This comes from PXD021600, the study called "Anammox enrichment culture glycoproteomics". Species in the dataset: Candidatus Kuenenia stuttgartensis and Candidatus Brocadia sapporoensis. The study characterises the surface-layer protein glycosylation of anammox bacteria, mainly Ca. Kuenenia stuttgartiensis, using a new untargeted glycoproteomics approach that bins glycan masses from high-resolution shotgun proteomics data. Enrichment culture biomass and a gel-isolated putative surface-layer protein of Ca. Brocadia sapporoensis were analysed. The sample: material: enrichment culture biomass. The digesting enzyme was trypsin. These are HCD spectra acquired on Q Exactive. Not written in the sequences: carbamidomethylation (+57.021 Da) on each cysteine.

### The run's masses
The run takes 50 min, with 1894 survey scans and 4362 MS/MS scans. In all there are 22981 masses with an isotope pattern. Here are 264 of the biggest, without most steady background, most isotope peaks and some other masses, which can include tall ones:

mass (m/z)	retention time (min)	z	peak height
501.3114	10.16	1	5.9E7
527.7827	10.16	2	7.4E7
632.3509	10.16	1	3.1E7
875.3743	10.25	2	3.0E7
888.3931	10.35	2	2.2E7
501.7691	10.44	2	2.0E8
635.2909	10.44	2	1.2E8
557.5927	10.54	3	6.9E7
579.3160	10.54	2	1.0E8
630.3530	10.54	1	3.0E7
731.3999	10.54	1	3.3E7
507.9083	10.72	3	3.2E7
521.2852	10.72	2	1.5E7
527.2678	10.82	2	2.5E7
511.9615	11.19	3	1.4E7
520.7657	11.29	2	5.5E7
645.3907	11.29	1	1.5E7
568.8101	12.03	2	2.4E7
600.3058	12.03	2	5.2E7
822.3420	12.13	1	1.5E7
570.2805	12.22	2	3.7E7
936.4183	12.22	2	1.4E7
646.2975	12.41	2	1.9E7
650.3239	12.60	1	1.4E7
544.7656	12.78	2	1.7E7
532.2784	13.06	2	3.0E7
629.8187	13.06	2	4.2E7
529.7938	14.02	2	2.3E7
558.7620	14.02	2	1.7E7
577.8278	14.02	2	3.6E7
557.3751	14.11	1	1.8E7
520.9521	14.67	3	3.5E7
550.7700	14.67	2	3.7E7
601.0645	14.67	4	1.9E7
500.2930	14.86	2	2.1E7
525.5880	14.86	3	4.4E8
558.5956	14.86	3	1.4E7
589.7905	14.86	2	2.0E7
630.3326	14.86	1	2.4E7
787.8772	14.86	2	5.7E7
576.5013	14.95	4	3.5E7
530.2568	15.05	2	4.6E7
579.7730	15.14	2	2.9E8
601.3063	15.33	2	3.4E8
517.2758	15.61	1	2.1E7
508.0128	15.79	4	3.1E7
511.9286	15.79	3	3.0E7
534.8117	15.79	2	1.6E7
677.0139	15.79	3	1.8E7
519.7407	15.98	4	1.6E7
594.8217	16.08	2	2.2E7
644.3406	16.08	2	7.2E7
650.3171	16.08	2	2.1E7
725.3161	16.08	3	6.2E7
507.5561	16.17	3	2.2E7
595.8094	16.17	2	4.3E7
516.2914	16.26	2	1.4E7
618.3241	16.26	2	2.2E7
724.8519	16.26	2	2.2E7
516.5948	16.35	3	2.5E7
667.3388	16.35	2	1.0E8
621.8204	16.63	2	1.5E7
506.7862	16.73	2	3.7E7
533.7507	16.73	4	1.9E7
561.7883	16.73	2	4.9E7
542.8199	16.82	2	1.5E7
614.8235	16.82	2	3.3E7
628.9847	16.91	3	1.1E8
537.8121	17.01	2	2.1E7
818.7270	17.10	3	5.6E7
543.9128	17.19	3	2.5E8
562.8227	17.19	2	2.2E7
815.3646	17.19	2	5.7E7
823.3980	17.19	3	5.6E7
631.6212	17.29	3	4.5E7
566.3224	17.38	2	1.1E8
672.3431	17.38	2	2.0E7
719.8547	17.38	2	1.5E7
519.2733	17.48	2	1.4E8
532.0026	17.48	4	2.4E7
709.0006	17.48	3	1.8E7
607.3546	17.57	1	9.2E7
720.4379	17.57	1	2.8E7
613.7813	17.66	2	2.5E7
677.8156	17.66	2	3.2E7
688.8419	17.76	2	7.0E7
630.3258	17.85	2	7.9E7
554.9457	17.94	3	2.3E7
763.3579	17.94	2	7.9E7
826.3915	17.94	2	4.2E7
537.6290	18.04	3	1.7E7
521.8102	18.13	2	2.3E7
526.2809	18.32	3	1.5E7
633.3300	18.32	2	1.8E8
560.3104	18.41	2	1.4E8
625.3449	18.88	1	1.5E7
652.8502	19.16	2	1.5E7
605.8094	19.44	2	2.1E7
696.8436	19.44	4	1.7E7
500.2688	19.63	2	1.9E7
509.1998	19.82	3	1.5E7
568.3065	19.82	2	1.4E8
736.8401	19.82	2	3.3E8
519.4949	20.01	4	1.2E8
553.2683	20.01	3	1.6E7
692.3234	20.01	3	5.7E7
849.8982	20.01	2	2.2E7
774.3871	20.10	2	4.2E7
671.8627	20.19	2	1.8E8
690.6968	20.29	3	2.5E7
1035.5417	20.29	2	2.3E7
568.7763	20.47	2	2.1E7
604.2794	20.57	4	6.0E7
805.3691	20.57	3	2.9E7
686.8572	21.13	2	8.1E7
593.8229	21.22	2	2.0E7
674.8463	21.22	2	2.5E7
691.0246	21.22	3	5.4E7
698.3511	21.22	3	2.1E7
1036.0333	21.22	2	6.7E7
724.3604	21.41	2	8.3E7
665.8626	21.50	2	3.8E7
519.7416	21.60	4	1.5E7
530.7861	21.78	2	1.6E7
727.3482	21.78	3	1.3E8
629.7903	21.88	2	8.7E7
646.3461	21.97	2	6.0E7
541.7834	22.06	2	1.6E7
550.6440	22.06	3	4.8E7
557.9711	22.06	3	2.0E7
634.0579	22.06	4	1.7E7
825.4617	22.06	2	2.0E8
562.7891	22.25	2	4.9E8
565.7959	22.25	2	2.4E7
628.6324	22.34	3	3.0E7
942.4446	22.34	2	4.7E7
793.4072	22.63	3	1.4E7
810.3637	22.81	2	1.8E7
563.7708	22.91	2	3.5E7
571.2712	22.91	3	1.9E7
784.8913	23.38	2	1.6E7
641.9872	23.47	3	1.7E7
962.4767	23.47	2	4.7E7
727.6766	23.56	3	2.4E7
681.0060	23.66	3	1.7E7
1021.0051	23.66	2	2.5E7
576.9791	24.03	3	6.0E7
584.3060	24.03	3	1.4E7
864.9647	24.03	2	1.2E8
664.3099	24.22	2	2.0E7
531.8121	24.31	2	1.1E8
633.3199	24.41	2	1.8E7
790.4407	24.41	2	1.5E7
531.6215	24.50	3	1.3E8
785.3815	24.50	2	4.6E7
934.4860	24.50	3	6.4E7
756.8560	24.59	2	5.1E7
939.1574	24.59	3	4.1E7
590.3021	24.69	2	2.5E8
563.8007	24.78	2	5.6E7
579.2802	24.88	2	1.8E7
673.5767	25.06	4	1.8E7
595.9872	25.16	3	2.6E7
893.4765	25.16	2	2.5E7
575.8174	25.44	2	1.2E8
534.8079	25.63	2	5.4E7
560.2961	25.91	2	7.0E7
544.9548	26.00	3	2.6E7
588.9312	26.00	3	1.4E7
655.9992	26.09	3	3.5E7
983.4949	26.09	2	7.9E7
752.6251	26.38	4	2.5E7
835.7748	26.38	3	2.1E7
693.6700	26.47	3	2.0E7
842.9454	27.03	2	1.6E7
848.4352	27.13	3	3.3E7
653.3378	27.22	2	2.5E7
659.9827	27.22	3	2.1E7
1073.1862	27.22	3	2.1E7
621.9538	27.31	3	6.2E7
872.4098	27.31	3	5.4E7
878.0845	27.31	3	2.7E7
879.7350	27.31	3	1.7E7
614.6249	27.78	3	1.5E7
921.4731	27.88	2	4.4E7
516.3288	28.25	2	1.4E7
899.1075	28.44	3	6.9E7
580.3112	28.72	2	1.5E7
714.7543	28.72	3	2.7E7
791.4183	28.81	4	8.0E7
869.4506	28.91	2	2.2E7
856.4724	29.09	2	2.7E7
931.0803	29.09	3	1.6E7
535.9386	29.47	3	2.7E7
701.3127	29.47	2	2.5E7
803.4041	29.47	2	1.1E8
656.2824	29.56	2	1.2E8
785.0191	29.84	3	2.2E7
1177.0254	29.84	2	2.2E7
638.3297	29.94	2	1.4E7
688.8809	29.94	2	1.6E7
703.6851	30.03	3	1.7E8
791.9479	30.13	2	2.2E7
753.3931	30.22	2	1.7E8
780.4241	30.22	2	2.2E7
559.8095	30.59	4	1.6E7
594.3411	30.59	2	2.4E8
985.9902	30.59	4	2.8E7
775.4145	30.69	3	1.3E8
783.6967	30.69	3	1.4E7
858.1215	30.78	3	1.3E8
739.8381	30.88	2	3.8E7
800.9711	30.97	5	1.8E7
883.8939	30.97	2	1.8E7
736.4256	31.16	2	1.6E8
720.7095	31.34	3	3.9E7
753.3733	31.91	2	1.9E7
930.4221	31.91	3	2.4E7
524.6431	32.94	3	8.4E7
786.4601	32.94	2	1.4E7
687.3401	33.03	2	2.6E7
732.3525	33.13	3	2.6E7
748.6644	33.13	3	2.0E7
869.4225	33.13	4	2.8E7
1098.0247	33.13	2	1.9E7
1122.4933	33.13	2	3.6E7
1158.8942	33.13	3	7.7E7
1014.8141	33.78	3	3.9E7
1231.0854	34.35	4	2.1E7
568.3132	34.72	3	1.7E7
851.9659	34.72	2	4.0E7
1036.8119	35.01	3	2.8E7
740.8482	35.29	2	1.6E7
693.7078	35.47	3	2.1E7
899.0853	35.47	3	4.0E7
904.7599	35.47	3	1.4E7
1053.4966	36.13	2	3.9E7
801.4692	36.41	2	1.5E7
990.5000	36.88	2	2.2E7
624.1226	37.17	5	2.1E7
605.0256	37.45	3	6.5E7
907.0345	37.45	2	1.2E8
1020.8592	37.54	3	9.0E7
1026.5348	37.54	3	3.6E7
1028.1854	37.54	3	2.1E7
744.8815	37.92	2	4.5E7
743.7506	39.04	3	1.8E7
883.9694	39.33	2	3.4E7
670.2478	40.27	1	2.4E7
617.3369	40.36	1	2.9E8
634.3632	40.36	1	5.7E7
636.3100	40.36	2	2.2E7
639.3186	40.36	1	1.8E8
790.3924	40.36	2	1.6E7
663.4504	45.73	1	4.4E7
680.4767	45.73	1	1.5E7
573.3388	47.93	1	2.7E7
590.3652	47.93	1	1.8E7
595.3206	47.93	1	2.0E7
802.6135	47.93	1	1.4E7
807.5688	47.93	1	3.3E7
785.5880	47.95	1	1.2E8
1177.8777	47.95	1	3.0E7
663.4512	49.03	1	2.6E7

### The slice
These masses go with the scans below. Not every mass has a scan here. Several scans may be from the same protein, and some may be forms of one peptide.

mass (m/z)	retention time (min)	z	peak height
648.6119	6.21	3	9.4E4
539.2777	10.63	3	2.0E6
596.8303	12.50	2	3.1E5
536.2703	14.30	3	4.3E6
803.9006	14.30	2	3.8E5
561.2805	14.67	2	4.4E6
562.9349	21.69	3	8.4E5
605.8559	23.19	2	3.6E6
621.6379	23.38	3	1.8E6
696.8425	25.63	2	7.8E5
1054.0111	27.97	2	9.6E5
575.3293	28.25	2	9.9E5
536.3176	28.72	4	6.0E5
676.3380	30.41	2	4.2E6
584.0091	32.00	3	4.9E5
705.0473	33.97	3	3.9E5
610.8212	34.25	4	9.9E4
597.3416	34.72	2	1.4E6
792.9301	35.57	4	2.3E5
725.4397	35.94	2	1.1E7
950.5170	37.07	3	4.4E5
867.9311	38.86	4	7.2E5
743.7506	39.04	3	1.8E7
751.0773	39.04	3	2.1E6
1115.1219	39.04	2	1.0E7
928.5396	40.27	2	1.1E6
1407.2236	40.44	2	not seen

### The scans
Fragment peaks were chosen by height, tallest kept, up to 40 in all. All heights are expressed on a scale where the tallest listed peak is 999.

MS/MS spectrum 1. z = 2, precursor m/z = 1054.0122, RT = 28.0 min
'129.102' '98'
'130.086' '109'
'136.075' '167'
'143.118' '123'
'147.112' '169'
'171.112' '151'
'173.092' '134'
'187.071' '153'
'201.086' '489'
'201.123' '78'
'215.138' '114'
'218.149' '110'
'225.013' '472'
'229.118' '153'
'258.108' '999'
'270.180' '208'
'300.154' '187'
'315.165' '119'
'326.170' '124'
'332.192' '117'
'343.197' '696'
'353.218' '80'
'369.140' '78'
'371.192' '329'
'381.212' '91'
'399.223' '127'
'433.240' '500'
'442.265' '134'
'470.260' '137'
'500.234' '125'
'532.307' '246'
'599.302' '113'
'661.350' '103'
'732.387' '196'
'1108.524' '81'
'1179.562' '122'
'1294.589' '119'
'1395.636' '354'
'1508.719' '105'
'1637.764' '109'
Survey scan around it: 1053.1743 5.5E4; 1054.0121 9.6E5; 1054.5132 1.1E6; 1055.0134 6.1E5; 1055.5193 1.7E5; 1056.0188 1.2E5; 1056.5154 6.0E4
Leading candidate: AEGLVEITDANFDAEVTNAK
Reliability: near certain, 99%
Marked peaks: 258.108 -> b3; 343.197 -> a4; 433.240 -> y4; 201.086 -> b2; 1395.636 -> y13; 371.192 -> b4; 532.307 -> y5; 270.180 -> internal-GLV; 732.387 -> y7; 300.154 -> internal-EGL; 147.112 -> y1; 187.071 -> internal-EG; 229.118 -> internal-VE; 171.112 -> internal-GL; 470.260 -> b5; 173.092 -> a2; 442.265 -> a5; 399.223 -> internal-EGLV; 143.118 -> internal-GL-CO; 1179.562 -> y11; 315.165 -> y3-NH3; 1294.589 -> y12; 332.192 -> y3; 215.138 -> internal-IT; 599.302 -> b6; 218.149 -> y2; 1637.764 -> y15; 130.086 -> y1-NH3; 1508.719 -> y14; 661.350 -> y6; 129.102 -> y1-H2O; 1108.524 -> y10; 201.123 -> y2-NH3

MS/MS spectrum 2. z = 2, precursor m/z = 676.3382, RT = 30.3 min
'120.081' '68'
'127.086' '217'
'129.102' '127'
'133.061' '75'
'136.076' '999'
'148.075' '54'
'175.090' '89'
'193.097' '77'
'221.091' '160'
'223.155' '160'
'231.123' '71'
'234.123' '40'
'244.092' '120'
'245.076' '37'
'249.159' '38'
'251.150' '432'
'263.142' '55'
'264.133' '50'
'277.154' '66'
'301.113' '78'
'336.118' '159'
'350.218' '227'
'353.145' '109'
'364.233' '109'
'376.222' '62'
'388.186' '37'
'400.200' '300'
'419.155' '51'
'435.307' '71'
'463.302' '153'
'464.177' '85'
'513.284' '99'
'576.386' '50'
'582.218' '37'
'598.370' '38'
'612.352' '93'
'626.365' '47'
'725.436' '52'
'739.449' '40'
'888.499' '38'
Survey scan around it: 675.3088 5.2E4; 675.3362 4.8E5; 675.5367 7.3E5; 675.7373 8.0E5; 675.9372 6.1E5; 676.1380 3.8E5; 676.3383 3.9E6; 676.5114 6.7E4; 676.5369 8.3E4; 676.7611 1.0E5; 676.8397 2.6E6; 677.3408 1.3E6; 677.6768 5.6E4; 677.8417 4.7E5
Leading candidate: YGDQYIVLHLM
Reliability: near certain, 99%
Marked peaks: 136.076 -> immonium Y; 251.150 -> internal-LH; 400.200 -> y3; 350.218 -> internal-VLH; 223.155 -> internal-LH-CO; 221.091 -> b2; 336.118 -> b3; 463.302 -> internal-IVLH; 244.092 -> internal-DQ; 364.233 -> internal-LHL; 513.284 -> y4; 612.352 -> y5; 464.177 -> b4; 301.113 -> internal-GDQ; 193.097 -> a2; 277.154 -> internal-YI; 376.222 -> internal-YIV; 263.142 -> y2; 725.436 -> y6; 888.499 -> y7; 249.159 -> internal-YI-CO

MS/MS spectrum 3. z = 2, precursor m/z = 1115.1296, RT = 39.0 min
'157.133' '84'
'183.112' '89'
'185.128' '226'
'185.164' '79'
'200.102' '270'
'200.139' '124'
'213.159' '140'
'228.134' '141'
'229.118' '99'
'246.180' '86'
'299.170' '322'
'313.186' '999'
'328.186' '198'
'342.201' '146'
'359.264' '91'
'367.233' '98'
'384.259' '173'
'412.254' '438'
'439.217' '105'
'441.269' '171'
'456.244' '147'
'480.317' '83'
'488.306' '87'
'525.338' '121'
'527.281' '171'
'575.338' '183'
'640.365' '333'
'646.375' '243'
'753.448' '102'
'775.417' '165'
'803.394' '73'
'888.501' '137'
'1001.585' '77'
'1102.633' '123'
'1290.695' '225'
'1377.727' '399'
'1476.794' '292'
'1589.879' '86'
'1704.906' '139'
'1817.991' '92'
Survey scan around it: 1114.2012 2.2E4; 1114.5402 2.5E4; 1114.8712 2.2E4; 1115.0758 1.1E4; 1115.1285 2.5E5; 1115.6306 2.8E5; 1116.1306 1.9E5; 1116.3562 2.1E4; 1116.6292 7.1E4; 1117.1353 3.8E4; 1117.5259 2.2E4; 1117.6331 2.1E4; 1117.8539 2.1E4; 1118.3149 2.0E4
Leading candidate: IAQVLDIVSGMTLLEASELVK
Reliability: very likely, 90%
Marked peaks: 313.186 -> b3; 412.254 -> b4; 1377.727 -> y13; 640.365 -> b6; 299.170 -> internal-AQV; 1476.794 -> y14; 200.102 -> internal-AQ; 646.375 -> y6; 185.128 -> b2; 1290.695 -> y12; 328.186 -> internal-VLD; 575.338 -> y5; 384.259 -> a4; 441.269 -> internal-VLDI; 775.417 -> y7; 456.244 -> internal-QVLD; 342.201 -> internal-LDI; 228.134 -> internal-QV; 213.159 -> internal-VL; 1704.906 -> y16; 888.501 -> y8; 200.139 -> internal-QV-CO; 1102.633 -> y10; 525.338 -> b5; 753.448 -> b7; 229.118 -> internal-LD; 1817.991 -> y17; 359.264 -> y3; 488.306 -> y4; 1589.879 -> y15; 246.180 -> y2; 157.133 -> a2; 185.164 -> internal-VL-CO; 1001.585 -> y9

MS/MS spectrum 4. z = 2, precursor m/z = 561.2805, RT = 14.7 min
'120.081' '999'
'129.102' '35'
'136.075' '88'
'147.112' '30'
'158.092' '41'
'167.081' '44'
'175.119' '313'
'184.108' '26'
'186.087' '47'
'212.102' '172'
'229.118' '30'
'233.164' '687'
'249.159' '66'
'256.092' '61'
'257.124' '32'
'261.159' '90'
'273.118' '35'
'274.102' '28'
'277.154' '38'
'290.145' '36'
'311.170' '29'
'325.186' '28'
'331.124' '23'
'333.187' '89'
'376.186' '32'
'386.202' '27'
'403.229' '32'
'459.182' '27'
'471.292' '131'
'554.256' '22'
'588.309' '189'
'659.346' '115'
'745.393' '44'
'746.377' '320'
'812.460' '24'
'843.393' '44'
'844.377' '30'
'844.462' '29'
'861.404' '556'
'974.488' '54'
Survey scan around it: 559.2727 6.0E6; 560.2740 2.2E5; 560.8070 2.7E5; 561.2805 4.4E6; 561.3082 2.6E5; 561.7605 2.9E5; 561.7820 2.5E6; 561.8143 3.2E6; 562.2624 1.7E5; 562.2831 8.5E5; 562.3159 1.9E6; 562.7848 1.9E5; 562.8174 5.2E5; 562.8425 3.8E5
Leading candidate: FIDSAGQIDR
Reliability: near certain, 99%
Marked peaks: 120.081 -> immonium F; 233.164 -> a2; 861.404 -> y8; 746.377 -> y7; 175.119 -> y1; 588.309 -> y5; 659.346 -> y6; 261.159 -> b2; 256.092 -> internal-DSA-H2O; 974.488 -> y9; 186.087 -> internal-GQ; 843.393 -> y8-H2O; 158.092 -> y1-NH3; 290.145 -> y2; 273.118 -> y2-NH3; 376.186 -> b3; 403.229 -> y3; 257.124 -> internal-AGQ; 229.118 -> internal-ID; 844.377 -> y8-NH3; 274.102 -> internal-DSA; 386.202 -> y3-NH3; 331.124 -> internal-DSAG

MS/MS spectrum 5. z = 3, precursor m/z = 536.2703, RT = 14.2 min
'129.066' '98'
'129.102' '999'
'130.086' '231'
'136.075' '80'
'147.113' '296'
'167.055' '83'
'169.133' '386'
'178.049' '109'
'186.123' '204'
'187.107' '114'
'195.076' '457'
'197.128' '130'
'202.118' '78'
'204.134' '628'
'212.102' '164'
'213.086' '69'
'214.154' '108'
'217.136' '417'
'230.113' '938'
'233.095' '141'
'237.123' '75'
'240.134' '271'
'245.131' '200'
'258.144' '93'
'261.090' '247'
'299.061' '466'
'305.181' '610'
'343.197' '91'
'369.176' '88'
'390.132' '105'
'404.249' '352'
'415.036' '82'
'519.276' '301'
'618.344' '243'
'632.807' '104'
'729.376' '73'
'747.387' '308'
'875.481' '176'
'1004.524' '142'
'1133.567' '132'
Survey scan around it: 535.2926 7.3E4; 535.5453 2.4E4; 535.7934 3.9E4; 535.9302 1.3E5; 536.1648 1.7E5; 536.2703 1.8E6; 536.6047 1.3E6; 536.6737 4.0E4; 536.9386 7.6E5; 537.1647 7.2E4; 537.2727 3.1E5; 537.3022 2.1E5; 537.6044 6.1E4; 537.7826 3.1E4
Leading candidate: TQIMEEKEVDVTGK
Reliability: near certain, 99%
Marked peaks: 129.102 -> y1-H2O; 230.113 -> b2; 204.134 -> y2; 305.181 -> y3; 217.136 -> internal-IM-CO; 404.249 -> y4; 747.387 -> y7; 519.276 -> y5; 147.113 -> y1; 240.134 -> internal-EK-H2O; 261.090 -> internal-ME; 618.344 -> y6; 130.086 -> y1-NH3; 186.123 -> y2-H2O; 245.131 -> internal-IM; 875.481 -> y8; 212.102 -> b2-H2O; 1004.524 -> y9; 233.095 -> internal-ME-CO; 1133.567 -> y10; 187.107 -> y2-NH3; 390.132 -> internal-MEE; 632.807 -> y11 2+; 258.144 -> internal-EK; 343.197 -> b3; 202.118 -> a2; 729.376 -> y7-H2O; 213.086 -> b2-NH3

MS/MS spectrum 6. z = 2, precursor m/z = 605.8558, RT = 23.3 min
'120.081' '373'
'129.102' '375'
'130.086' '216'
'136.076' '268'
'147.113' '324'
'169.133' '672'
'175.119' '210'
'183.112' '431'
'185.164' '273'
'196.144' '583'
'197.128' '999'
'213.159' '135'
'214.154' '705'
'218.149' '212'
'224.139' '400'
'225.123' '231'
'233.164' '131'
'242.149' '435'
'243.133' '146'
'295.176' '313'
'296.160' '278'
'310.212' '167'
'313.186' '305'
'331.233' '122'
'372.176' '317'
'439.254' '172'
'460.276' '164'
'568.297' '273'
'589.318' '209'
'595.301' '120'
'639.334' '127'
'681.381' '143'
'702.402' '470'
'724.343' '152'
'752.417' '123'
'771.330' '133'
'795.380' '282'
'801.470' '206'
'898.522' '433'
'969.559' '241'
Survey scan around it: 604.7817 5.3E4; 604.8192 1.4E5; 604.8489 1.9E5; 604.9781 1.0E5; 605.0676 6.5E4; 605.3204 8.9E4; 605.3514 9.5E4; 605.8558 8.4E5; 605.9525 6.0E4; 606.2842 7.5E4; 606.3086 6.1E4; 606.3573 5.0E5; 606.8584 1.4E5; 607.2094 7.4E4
Leading candidate: QLAPVIEELAK
Reliability: near certain, 99%
Marked peaks: 197.128 -> internal-PV; 214.154 -> a2; 169.133 -> internal-PV-CO; 702.402 -> y6; 242.149 -> b2; 898.522 -> y8; 224.139 -> b2-H2O; 129.102 -> y1-H2O; 147.113 -> y1; 372.176 -> internal-IEE; 295.176 -> b3-H2O; 313.186 -> b3; 296.160 -> b3-NH3; 185.164 -> internal-VI-CO; 568.297 -> internal-PVIEE; 969.559 -> y9; 225.123 -> b2-NH3; 130.086 -> y1-NH3; 218.149 -> y2; 589.318 -> y5; 801.470 -> y7; 439.254 -> internal-PVIE; 310.212 -> internal-PVI; 460.276 -> y4; 243.133 -> internal-IE; 681.381 -> internal-PVIEEL; 213.159 -> internal-VI; 331.233 -> y3

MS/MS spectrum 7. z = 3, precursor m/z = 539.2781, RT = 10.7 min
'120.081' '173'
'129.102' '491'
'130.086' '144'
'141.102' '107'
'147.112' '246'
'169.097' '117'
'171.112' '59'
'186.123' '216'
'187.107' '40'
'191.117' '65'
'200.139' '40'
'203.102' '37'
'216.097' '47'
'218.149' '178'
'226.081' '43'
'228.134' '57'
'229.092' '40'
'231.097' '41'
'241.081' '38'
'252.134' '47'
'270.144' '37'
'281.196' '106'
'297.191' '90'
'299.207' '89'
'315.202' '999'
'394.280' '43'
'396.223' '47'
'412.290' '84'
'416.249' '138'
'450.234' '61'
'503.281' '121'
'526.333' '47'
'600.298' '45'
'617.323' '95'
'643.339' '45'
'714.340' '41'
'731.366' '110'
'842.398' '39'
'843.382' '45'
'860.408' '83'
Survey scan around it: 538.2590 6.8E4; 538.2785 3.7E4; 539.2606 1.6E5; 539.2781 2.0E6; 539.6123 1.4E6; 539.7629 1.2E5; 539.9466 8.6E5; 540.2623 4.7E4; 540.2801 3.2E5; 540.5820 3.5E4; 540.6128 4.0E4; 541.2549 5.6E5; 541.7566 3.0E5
Leading candidate: IGKLNTEENNSTPAK
Reliability: near certain, 99%
Marked peaks: 315.202 -> y3; 129.102 -> y1-H2O; 147.112 -> y1; 186.123 -> internal-GK; 218.149 -> y2; 130.086 -> y1-NH3; 416.249 -> y4; 503.281 -> y5; 169.097 -> internal-PA; 731.366 -> y7; 141.102 -> b3-H2O 2+; 281.196 -> b3-H2O; 617.323 -> y6; 297.191 -> y3-H2O; 299.207 -> b3; 412.290 -> b4; 860.408 -> y8; 171.112 -> b2; 228.134 -> internal-LN; 252.134 -> internal-TPA-H2O; 526.333 -> b5; 216.097 -> internal-NT; 600.298 -> y6-NH3; 843.382 -> y8-NH3; 394.280 -> b4-H2O; 231.097 -> internal-TE; 714.340 -> y7-NH3; 200.139 -> y2-H2O; 229.092 -> internal-NN; 842.398 -> y8-H2O; 203.102 -> internal-TE-CO; 270.144 -> internal-TPA

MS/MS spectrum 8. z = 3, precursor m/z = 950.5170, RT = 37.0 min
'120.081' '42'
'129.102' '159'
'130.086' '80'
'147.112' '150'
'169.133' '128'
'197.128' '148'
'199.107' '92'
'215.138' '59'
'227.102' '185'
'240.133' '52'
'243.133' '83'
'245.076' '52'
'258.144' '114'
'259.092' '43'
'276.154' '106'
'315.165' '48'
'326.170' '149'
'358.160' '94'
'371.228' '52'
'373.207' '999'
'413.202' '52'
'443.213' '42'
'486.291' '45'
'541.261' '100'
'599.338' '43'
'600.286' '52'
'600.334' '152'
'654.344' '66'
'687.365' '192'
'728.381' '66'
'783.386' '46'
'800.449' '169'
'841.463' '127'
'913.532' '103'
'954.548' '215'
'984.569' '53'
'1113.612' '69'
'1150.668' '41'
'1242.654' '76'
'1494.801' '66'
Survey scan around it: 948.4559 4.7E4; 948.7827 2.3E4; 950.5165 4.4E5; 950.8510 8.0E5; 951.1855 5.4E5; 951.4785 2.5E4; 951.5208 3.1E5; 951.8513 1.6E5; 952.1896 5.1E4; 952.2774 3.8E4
Leading candidate: LKEIDEILPVESGAIEEAILSGGIPEK
Reliability: near certain, 99%
Marked peaks: 373.207 -> y3; 954.548 -> b8; 687.365 -> y7; 227.102 -> internal-PE; 800.449 -> y8; 129.102 -> y1-H2O; 600.334 -> y6; 147.112 -> y1; 326.170 -> internal-PVE; 197.128 -> internal-PV; 169.133 -> internal-PV-CO; 841.463 -> b7; 258.144 -> y2-H2O; 276.154 -> y2; 913.532 -> y9; 541.261 -> internal-PVESGA; 358.160 -> internal-EID; 199.107 -> internal-PE-CO; 243.133 -> internal-EI; 130.086 -> y1-NH3; 1242.654 -> y12; 1113.612 -> y11; 1494.801 -> b14; 728.381 -> b6; 215.138 -> internal-EI-CO; 984.569 -> y10; 413.202 -> internal-PVES; 371.228 -> b3; 245.076 -> internal-DE; 315.165 -> internal-LSGG; 486.291 -> y4; 599.338 -> b5; 259.092 -> internal-EE; 443.213 -> internal-AIEE; 1150.668 -> b10

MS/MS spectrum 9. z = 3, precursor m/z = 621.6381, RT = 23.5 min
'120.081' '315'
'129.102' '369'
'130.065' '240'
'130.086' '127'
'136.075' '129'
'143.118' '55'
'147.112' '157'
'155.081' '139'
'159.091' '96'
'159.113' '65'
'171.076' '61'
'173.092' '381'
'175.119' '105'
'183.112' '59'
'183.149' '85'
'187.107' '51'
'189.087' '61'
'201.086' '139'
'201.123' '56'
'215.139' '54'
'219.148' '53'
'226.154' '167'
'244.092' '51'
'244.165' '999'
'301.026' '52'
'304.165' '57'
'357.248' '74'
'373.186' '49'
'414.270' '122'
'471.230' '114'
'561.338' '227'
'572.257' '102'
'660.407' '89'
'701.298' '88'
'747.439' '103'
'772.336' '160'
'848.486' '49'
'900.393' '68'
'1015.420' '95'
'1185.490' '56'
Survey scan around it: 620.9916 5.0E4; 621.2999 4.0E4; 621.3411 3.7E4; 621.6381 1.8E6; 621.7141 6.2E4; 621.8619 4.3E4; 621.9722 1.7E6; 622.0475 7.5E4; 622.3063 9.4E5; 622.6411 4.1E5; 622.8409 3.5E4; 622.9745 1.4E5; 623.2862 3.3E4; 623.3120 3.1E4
Leading candidate: AENRWDQDTSVFGLPK
Reliability: near certain, 99%
Marked peaks: 244.165 -> y2; 173.092 -> a2; 129.102 -> y1-H2O; 120.081 -> immonium F; 561.338 -> y5; 226.154 -> y2-H2O; 772.336 -> b6; 147.112 -> y1; 201.086 -> b2; 130.086 -> y1-NH3; 414.270 -> y4; 471.230 -> b4; 747.439 -> y7; 572.257 -> internal-NRWD; 159.091 -> immonium W; 1015.420 -> b8; 660.407 -> y6; 357.248 -> y3; 900.393 -> b7; 159.113 -> internal-SV-CO; 171.076 -> internal-TS-H2O; 189.087 -> internal-TS; 304.165 -> internal-VFG; 1185.490 -> b10-H2O; 187.107 -> internal-SV; 244.092 -> internal-EN; 848.486 -> y8

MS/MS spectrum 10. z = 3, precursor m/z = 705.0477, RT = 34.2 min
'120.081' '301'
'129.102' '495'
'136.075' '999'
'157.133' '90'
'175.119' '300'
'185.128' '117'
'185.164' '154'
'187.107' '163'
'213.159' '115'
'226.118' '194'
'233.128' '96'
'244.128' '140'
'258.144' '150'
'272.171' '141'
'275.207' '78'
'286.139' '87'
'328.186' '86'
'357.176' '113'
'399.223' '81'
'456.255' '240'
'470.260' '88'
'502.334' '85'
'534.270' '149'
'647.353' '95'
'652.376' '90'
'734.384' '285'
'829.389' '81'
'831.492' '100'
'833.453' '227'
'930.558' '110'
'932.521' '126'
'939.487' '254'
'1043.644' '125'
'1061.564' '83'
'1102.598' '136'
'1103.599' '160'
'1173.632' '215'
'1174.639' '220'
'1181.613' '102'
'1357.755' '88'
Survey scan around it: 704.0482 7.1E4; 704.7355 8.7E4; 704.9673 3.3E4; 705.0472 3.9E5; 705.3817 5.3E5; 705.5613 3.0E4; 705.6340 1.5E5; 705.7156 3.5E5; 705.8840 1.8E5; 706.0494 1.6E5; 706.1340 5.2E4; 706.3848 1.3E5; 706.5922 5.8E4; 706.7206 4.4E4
Leading candidate: ARIDPVTGEIEVVSLMIDR
Reliability: near certain, 99%
Marked peaks: 175.119 -> y1; 734.384 -> y6; 939.487 -> b9; 456.255 -> b4; 833.453 -> y7; 1174.639 -> y10; 258.144 -> internal-VTG; 534.270 -> y4; 932.521 -> y8; 1181.613 -> b11; 647.353 -> y5; 652.376 -> b6; 328.186 -> internal-EVV; 1061.564 -> y9

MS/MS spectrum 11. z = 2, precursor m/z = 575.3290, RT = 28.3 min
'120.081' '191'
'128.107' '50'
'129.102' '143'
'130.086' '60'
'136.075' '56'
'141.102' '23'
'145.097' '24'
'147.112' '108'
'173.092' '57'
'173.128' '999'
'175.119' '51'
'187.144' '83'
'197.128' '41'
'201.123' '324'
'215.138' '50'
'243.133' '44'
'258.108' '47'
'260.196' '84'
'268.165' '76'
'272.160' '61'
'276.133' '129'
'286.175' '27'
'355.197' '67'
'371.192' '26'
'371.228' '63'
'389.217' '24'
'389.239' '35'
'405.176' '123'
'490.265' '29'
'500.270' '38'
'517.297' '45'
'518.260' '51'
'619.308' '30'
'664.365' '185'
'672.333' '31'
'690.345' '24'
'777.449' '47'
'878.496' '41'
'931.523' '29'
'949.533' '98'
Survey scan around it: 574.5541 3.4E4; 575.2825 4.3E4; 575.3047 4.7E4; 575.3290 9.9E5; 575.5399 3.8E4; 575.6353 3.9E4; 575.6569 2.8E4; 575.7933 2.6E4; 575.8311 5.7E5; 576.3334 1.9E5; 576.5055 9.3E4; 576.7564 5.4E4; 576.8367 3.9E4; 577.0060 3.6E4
Leading candidate: SLATIFQEIK
Reliability: near certain, 99%
Marked peaks: 173.128 -> a2; 201.123 -> b2; 120.081 -> immonium F; 664.365 -> y5; 129.102 -> y1-H2O; 276.133 -> internal-FQ; 405.176 -> internal-FQE; 147.112 -> y1; 949.533 -> y8; 260.196 -> y2; 187.144 -> internal-TI-CO; 268.165 -> internal-LAT-H2O; 355.197 -> b4-H2O; 371.228 -> y3-H2O; 272.160 -> b3; 130.086 -> y1-NH3; 173.092 -> internal-AT; 518.260 -> internal-IFQE; 215.138 -> internal-TI; 258.108 -> internal-QE; 777.449 -> y6; 517.297 -> y4; 243.133 -> internal-EI; 878.496 -> y7; 197.128 -> internal-TI-H2O; 500.270 -> y4-NH3; 389.239 -> y3; 490.265 -> internal-TIFQ; 931.523 -> y8-H2O; 286.175 -> internal-LAT; 371.192 -> internal-QEI; 389.217 -> internal-IFQ; 145.097 -> internal-AT-CO

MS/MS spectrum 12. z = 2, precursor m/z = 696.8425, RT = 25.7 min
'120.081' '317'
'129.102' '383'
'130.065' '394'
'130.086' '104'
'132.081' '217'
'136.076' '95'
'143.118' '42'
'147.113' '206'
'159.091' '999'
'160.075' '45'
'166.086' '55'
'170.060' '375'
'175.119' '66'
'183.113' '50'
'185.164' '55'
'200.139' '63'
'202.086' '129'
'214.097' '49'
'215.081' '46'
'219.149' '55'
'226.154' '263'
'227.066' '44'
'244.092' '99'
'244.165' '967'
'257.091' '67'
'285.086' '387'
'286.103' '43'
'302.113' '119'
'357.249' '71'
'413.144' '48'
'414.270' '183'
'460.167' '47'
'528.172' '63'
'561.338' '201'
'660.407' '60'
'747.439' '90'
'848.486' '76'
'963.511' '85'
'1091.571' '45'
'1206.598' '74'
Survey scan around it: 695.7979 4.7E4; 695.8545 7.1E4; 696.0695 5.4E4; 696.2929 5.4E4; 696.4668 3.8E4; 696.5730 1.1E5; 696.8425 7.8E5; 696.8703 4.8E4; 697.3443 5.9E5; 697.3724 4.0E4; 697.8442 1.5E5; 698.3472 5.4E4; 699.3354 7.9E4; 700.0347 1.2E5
Compared with scan 9, this peptide measures about 470.22 Da lighter. Shared peaks include scan 9's y1, y2, y3, y4, y5, y6, y7 and y8. Moved by the same mass: scan 9's b6 to 302.113 (b2 here).
Leading candidate: WDQDTSVFGLPK
Reliability: near certain, 99%
Marked peaks: 159.091 -> immonium W; 244.165 -> y2; 129.102 -> y1-H2O; 120.081 -> immonium F; 226.154 -> y2-H2O; 147.113 -> y1; 561.338 -> y5; 414.270 -> y4; 302.113 -> b2; 130.086 -> y1-NH3; 244.092 -> internal-DQ; 747.439 -> y7; 963.511 -> y9; 848.486 -> y8; 1206.598 -> y11; 357.249 -> y3; 528.172 -> b4-NH3; 660.407 -> y6; 413.144 -> b3-NH3; 460.167 -> internal-DQDT; 1091.571 -> y10

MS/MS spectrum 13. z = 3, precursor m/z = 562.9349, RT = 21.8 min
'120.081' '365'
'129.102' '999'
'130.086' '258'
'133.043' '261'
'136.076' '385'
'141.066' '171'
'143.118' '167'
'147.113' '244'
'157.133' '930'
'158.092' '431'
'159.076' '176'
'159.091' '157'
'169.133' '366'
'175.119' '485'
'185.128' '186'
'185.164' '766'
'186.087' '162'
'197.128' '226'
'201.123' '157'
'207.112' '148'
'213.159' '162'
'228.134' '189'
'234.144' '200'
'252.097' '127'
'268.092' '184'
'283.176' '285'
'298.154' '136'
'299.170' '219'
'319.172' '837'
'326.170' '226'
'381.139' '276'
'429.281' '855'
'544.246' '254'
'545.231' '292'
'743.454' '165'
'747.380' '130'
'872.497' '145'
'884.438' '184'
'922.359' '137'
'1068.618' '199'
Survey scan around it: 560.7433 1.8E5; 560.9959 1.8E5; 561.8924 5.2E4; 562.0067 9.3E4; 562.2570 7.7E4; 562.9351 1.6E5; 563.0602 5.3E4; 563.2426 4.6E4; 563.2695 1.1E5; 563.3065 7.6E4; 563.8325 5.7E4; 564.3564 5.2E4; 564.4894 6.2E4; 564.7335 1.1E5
Leading candidate: DAIDEMKHAEMLAGR
Reliability: toss-up, 60%
Lower-ranked matches: anything else, toss-up, 40%
Marked peaks: 175.119 -> y1; 158.092 -> y1-NH3; 884.438 -> y8; 159.076 -> a2; 747.380 -> y7

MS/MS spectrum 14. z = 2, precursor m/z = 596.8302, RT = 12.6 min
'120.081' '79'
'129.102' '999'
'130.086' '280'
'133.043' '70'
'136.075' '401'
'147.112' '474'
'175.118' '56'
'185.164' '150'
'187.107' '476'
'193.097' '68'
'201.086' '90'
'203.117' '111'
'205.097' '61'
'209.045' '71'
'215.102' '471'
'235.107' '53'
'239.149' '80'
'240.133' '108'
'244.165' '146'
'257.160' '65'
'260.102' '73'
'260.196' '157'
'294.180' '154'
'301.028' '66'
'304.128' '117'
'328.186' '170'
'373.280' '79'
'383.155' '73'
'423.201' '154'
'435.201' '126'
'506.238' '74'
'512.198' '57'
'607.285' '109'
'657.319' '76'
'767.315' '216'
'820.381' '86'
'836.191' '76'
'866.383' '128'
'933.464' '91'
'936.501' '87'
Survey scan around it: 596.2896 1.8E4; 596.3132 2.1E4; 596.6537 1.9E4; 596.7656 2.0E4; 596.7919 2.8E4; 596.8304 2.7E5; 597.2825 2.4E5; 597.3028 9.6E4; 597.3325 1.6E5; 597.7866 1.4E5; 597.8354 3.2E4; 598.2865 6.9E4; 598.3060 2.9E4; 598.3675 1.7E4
Leading candidate: KQEAEAYLIK
Reliability: near certain, 99%
Marked peaks: 129.102 -> y1-H2O; 147.112 -> y1; 136.075 -> immonium Y; 130.086 -> y1-NH3; 260.196 -> y2; 240.133 -> b2-NH3; 933.464 -> b8; 936.501 -> y8; 820.381 -> b7; 239.149 -> b2-H2O; 373.280 -> y3; 657.319 -> b6; 257.160 -> b2

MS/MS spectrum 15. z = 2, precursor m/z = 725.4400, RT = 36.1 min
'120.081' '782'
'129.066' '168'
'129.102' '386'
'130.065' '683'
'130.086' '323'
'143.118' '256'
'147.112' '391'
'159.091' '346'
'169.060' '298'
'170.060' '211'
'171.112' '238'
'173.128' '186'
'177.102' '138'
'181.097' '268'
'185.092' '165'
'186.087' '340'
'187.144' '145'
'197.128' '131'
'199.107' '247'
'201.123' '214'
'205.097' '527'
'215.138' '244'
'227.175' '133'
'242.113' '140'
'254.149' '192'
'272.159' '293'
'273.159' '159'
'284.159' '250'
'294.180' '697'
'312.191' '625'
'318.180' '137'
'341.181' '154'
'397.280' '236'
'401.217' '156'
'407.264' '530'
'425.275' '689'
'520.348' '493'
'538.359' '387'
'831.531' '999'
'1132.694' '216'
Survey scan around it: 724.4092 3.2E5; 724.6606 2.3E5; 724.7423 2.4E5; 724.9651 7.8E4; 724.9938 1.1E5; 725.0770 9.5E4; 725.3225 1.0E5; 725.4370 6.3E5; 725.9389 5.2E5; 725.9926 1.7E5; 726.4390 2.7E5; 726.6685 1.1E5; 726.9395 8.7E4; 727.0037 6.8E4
Leading candidate: FGITSIPTIILFK
Reliability: near certain, 99%
Marked peaks: 831.531 -> y7; 120.081 -> immonium F; 294.180 -> y2; 425.275 -> internal-IPTI; 312.191 -> internal-IPT; 407.264 -> y3; 205.097 -> b2; 520.348 -> y4; 147.112 -> y1; 538.359 -> internal-PTIIL; 129.102 -> y1-H2O; 130.086 -> y1-NH3; 272.159 -> internal-GIT; 181.097 -> internal-PT-H2O; 143.118 -> internal-GI-CO; 199.107 -> internal-PT; 215.138 -> internal-IT; 171.112 -> internal-GI; 1132.694 -> y10; 201.123 -> internal-SI; 254.149 -> internal-GIT-H2O; 173.128 -> internal-SI-CO; 401.217 -> b4-H2O; 187.144 -> internal-IT-CO; 177.102 -> a2; 318.180 -> b3; 227.175 -> internal-II; 197.128 -> internal-IT-H2O

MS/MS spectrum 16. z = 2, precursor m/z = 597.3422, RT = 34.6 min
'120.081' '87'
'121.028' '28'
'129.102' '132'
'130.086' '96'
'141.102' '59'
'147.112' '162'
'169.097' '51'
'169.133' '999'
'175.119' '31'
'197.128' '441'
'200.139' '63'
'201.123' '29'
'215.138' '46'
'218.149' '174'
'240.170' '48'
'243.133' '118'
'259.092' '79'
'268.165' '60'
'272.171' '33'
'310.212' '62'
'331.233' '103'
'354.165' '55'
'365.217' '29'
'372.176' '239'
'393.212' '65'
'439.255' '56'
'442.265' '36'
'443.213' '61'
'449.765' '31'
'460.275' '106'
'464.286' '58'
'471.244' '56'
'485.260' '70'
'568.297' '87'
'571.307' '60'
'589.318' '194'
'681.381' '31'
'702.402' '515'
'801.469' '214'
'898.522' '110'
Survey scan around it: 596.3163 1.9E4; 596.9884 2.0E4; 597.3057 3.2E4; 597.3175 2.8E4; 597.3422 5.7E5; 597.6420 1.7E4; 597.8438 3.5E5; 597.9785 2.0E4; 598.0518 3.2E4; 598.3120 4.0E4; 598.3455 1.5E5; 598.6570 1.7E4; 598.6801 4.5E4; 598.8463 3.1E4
Compared with scan 6, this peptide measures about 17.03 Da lighter. Recurring here: that scan's y1, y2, y3, y4, y5, y6, y7 and y8.
Leading candidate: (-17.03)-QLAPVIEELAK
Reliability: near certain, 99%
Marked peaks: 702.402 -> y6; 197.128 -> a2; 372.176 -> internal-IEE; 801.469 -> y7; 589.318 -> y5; 218.149 -> y2; 147.112 -> y1; 129.102 -> y1-H2O; 243.133 -> internal-IE; 898.522 -> y8; 460.275 -> y4; 331.233 -> y3; 130.086 -> y1-NH3; 568.297 -> internal-PVIEE; 259.092 -> internal-EE; 485.260 -> internal-IEEL; 393.212 -> b4; 200.139 -> y2-H2O; 310.212 -> internal-PVI; 443.213 -> internal-EELA; 268.165 -> a3; 571.307 -> y5-H2O; 141.102 -> internal-AP-CO; 439.255 -> internal-PVIE; 471.244 -> internal-VIEE; 354.165 -> internal-IEE-H2O; 169.097 -> internal-AP; 215.138 -> internal-IE-CO; 442.265 -> y4-H2O; 449.765 -> y8 2+; 681.381 -> internal-PVIEEL; 365.217 -> a4; 201.123 -> y2-NH3

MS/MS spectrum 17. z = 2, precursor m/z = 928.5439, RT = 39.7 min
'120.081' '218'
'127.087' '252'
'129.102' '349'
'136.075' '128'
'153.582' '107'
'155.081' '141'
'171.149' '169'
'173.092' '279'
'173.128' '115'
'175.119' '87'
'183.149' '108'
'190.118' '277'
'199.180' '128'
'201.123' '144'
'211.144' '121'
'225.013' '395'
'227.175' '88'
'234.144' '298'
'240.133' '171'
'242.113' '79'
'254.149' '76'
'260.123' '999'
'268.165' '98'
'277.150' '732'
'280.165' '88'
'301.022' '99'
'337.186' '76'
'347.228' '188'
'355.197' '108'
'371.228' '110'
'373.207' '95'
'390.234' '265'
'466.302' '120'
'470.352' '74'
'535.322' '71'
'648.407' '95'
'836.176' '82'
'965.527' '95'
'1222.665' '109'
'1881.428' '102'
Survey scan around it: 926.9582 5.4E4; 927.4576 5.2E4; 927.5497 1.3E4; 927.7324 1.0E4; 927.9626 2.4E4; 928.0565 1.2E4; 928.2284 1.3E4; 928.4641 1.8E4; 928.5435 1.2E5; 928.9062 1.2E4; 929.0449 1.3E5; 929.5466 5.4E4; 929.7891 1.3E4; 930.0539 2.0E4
Leading candidate: no peptide assigned

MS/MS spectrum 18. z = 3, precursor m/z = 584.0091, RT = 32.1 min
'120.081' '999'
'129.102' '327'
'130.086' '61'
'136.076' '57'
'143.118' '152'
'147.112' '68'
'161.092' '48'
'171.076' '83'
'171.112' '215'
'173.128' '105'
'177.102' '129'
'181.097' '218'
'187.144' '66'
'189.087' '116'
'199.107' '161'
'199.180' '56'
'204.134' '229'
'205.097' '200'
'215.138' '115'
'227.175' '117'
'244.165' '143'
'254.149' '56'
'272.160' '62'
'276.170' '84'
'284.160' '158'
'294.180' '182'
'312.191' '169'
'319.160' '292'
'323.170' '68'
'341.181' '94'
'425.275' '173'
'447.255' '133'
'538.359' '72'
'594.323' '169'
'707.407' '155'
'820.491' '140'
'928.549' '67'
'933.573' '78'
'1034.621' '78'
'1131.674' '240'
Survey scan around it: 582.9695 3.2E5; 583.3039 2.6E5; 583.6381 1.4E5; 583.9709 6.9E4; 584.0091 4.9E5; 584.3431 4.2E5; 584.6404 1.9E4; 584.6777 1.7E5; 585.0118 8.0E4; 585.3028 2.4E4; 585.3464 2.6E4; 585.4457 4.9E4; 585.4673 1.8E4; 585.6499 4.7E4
Against scan 15, the neutral mass is about 300.14 Da heavier. The peaks in common include that scan's b2 and y1. Moved by the same mass: scan 15's y2 to 594.323 (y5 here), y3 to 707.407 (y6 here), y4 to 820.491 (y7 here), y7 to 1131.674 (y10 here).
Leading candidate: FGITSIPTIILFKN(+0.98)GK
Reliability: near certain, 99%
Marked peaks: 120.081 -> immonium F; 129.102 -> y1-H2O; 319.160 -> y3; 1131.674 -> y10; 204.134 -> y2; 181.097 -> internal-PT-H2O; 171.112 -> internal-GI; 205.097 -> b2; 294.180 -> internal-IPT-H2O; 425.275 -> internal-IPTI; 594.323 -> y5; 312.191 -> internal-IPT; 199.107 -> internal-PT; 707.407 -> y6; 143.118 -> internal-GI-CO; 820.491 -> y7; 447.255 -> y4; 177.102 -> a2; 227.175 -> internal-II; 189.087 -> internal-TS; 215.138 -> internal-IT; 276.170 -> internal-FK; 171.076 -> internal-TS-H2O; 1034.621 -> y9; 933.573 -> y8; 538.359 -> internal-PTIIL; 147.112 -> y1; 187.144 -> internal-IT-CO; 272.160 -> internal-GIT; 130.086 -> y1-NH3; 199.180 -> internal-II-CO; 254.149 -> internal-GIT-H2O; 161.092 -> internal-TS-CO

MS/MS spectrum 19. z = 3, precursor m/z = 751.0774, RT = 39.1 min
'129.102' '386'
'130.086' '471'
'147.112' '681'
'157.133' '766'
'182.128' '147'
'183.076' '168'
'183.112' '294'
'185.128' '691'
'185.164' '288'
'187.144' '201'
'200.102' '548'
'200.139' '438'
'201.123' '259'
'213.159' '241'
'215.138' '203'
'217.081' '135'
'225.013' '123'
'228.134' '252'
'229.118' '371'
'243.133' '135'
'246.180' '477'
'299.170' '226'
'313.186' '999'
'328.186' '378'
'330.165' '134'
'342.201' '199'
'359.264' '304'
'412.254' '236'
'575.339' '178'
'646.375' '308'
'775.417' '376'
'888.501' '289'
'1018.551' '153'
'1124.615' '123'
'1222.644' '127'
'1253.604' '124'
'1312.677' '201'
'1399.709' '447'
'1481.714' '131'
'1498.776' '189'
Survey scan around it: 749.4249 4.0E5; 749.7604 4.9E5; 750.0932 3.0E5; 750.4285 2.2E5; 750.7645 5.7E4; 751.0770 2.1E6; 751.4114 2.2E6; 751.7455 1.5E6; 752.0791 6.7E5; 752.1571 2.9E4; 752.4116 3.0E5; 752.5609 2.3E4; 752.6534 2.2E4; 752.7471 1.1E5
Leading candidate: LANLYSDVFQVRLIPVEM(+15.99)K
Reliability: toss-up, 55%
Lower-ranked matches: anything else, toss-up, 45%
Marked peaks: 157.133 -> a2; 185.128 -> b2; 147.112 -> y1; 130.086 -> y1-NH3; 129.102 -> y1-H2O; 412.254 -> b4; 299.170 -> b3

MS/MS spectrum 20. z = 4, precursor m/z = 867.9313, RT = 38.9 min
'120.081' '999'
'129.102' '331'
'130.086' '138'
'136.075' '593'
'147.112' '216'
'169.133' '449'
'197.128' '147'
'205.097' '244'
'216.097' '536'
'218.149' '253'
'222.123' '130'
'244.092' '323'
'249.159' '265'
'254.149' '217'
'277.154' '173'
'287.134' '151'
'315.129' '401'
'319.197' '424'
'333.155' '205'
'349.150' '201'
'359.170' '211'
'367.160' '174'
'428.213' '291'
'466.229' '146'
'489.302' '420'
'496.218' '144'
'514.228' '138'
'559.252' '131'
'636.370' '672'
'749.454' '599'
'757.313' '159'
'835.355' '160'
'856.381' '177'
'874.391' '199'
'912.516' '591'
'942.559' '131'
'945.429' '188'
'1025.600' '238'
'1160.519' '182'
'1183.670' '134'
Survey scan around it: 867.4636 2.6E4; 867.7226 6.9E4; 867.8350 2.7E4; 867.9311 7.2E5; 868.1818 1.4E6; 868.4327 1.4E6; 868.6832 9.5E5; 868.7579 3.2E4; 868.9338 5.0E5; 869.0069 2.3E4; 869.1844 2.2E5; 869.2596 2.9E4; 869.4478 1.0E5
Leading candidate: no peptide assigned

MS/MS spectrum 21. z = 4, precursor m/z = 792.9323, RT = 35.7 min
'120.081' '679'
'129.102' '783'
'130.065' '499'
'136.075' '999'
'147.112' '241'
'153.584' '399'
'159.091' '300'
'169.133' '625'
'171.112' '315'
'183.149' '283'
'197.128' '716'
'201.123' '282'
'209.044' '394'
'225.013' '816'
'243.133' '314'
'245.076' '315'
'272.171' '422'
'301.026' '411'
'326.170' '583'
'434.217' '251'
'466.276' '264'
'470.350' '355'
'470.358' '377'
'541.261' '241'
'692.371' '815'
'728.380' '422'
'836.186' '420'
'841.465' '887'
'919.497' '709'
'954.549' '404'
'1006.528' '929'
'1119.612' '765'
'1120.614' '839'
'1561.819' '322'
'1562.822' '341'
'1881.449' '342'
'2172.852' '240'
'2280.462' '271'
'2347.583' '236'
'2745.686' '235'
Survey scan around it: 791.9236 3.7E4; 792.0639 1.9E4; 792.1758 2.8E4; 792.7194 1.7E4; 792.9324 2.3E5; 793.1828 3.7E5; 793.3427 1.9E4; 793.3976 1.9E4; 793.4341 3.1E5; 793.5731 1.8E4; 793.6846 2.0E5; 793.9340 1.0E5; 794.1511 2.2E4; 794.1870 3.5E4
Relative to scan 8, this peptide measures about 319.17 Da heavier. Recurring here: scan 8's b6, b7 and b8. Moved by the same mass: that scan's y1 to 466.276 (y3 here), y3 to 692.371 (y5 here), y6 to 919.497 (y8 here), y7 to 1006.528 (y9 here), y8 to 1119.612 (y10 here).
Leading candidate: LKEIDEILPVESGAIEEAILSGGIPEKYR
Reliability: very likely, 90%
Marked peaks: 136.075 -> immonium Y; 1006.528 -> y9; 841.465 -> b7; 1120.614 -> y10 M+1; 692.371 -> y5; 1119.612 -> y10; 919.497 -> y8; 326.170 -> internal-PVE; 728.380 -> b6; 954.549 -> b8; 1562.822 -> y14 M+1; 1561.819 -> y14; 466.276 -> y3; 541.261 -> internal-PVESGA

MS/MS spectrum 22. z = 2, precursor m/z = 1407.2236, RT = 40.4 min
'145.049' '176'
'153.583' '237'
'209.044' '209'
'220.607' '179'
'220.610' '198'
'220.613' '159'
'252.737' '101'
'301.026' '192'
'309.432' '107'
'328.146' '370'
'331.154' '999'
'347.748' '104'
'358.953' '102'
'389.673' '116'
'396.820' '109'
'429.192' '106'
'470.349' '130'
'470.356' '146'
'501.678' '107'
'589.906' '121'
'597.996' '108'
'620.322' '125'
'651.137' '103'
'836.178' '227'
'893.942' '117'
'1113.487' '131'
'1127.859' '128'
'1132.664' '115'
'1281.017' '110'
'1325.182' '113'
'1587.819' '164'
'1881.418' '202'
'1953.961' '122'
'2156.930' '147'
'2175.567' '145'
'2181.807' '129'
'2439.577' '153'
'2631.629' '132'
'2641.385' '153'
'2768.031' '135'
Leading candidate: no reliable match

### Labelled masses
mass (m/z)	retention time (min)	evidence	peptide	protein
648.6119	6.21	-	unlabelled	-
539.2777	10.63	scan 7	IGKLNTEENNSTPAK	trxA
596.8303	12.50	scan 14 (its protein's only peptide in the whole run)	KQEAEAYLIK	SPFH domain / Band 7 family protein (Q1PZW6) (rests on one peptide)
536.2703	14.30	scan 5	TQIMEEKEVDVTGK	rplL
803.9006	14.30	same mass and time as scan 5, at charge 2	TQIMEEKEVDVTGK	rplL
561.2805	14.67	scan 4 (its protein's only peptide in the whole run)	FIDSAGQIDR	RPL31 (rests on one peptide)
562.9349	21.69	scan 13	DAIDEMKHAEMLAGR (uncertain)	bfr, if the peptide is right
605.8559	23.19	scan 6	QLAPVIEELAK	trxA
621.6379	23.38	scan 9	AENRWDQDTSVFGLPK	Small basic protein (Q1PX68)
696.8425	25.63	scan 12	WDQDTSVFGLPK	Small basic protein (Q1PX68)
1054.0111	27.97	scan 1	AEGLVEITDANFDAEVTNAK	trxA
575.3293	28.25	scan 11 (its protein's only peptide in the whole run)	SLATIFQEIK	rplJ (rests on one peptide)
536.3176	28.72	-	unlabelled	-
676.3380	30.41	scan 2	YGDQYIVLHLM	bfr
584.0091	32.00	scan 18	FGITSIPTIILFKN(+0.98)GK	trxA
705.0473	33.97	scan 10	ARIDPVTGEIEVVSLMIDR	Heptaheme protein (Q1Q0T8)
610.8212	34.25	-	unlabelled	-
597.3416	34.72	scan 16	(-17.03)-QLAPVIEELAK	trxA
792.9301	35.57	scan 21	LKEIDEILPVESGAIEEAILSGGIPEKYR	Uncharacterized protein (Q1PZQ2)
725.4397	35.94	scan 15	FGITSIPTIILFK	trxA
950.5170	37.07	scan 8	LKEIDEILPVESGAIEEAILSGGIPEK	Uncharacterized protein (Q1PZQ2)
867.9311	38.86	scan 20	unlabelled	-
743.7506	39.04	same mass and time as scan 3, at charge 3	IAQVLDIVSGMTLLEASELVK	rplL
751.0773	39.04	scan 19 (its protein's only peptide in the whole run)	LANLYSDVFQVRLIPVEM(+15.99)K (uncertain)	lipB, if the peptide is right (rests on one peptide)
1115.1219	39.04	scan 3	IAQVLDIVSGMTLLEASELVK	rplL
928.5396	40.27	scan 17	unlabelled	-
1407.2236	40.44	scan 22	unlabelled	-

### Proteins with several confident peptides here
- Scans 1, 6, 7, 15, 16 and 18: 5 peptides of Thioredoxin (trxA, Q1PY25, Kuenenia stuttgartiensis). These scans cover residues 2-21, 38-48 and 56-86 of its 108 residues.
- Scans 3 and 5: 2 peptides of Large ribosomal subunit protein bL12 (rplL, Q1Q129, Kuenenia stuttgartiensis). These scans cover residues 2-36 of its 138 residues.
- Scans 8 and 21: 2 peptides of Uncharacterized protein (kustd1812, Q1PZQ2, Kuenenia stuttgartiensis). These scans cover residues 126-154 of its 157 residues.
- Scans 9 and 12: 2 peptides of Small basic protein (KsCSTR_43080, Q1PX68, Kuenenia stuttgartiensis). These scans cover residues 31-46 of its 81 residues.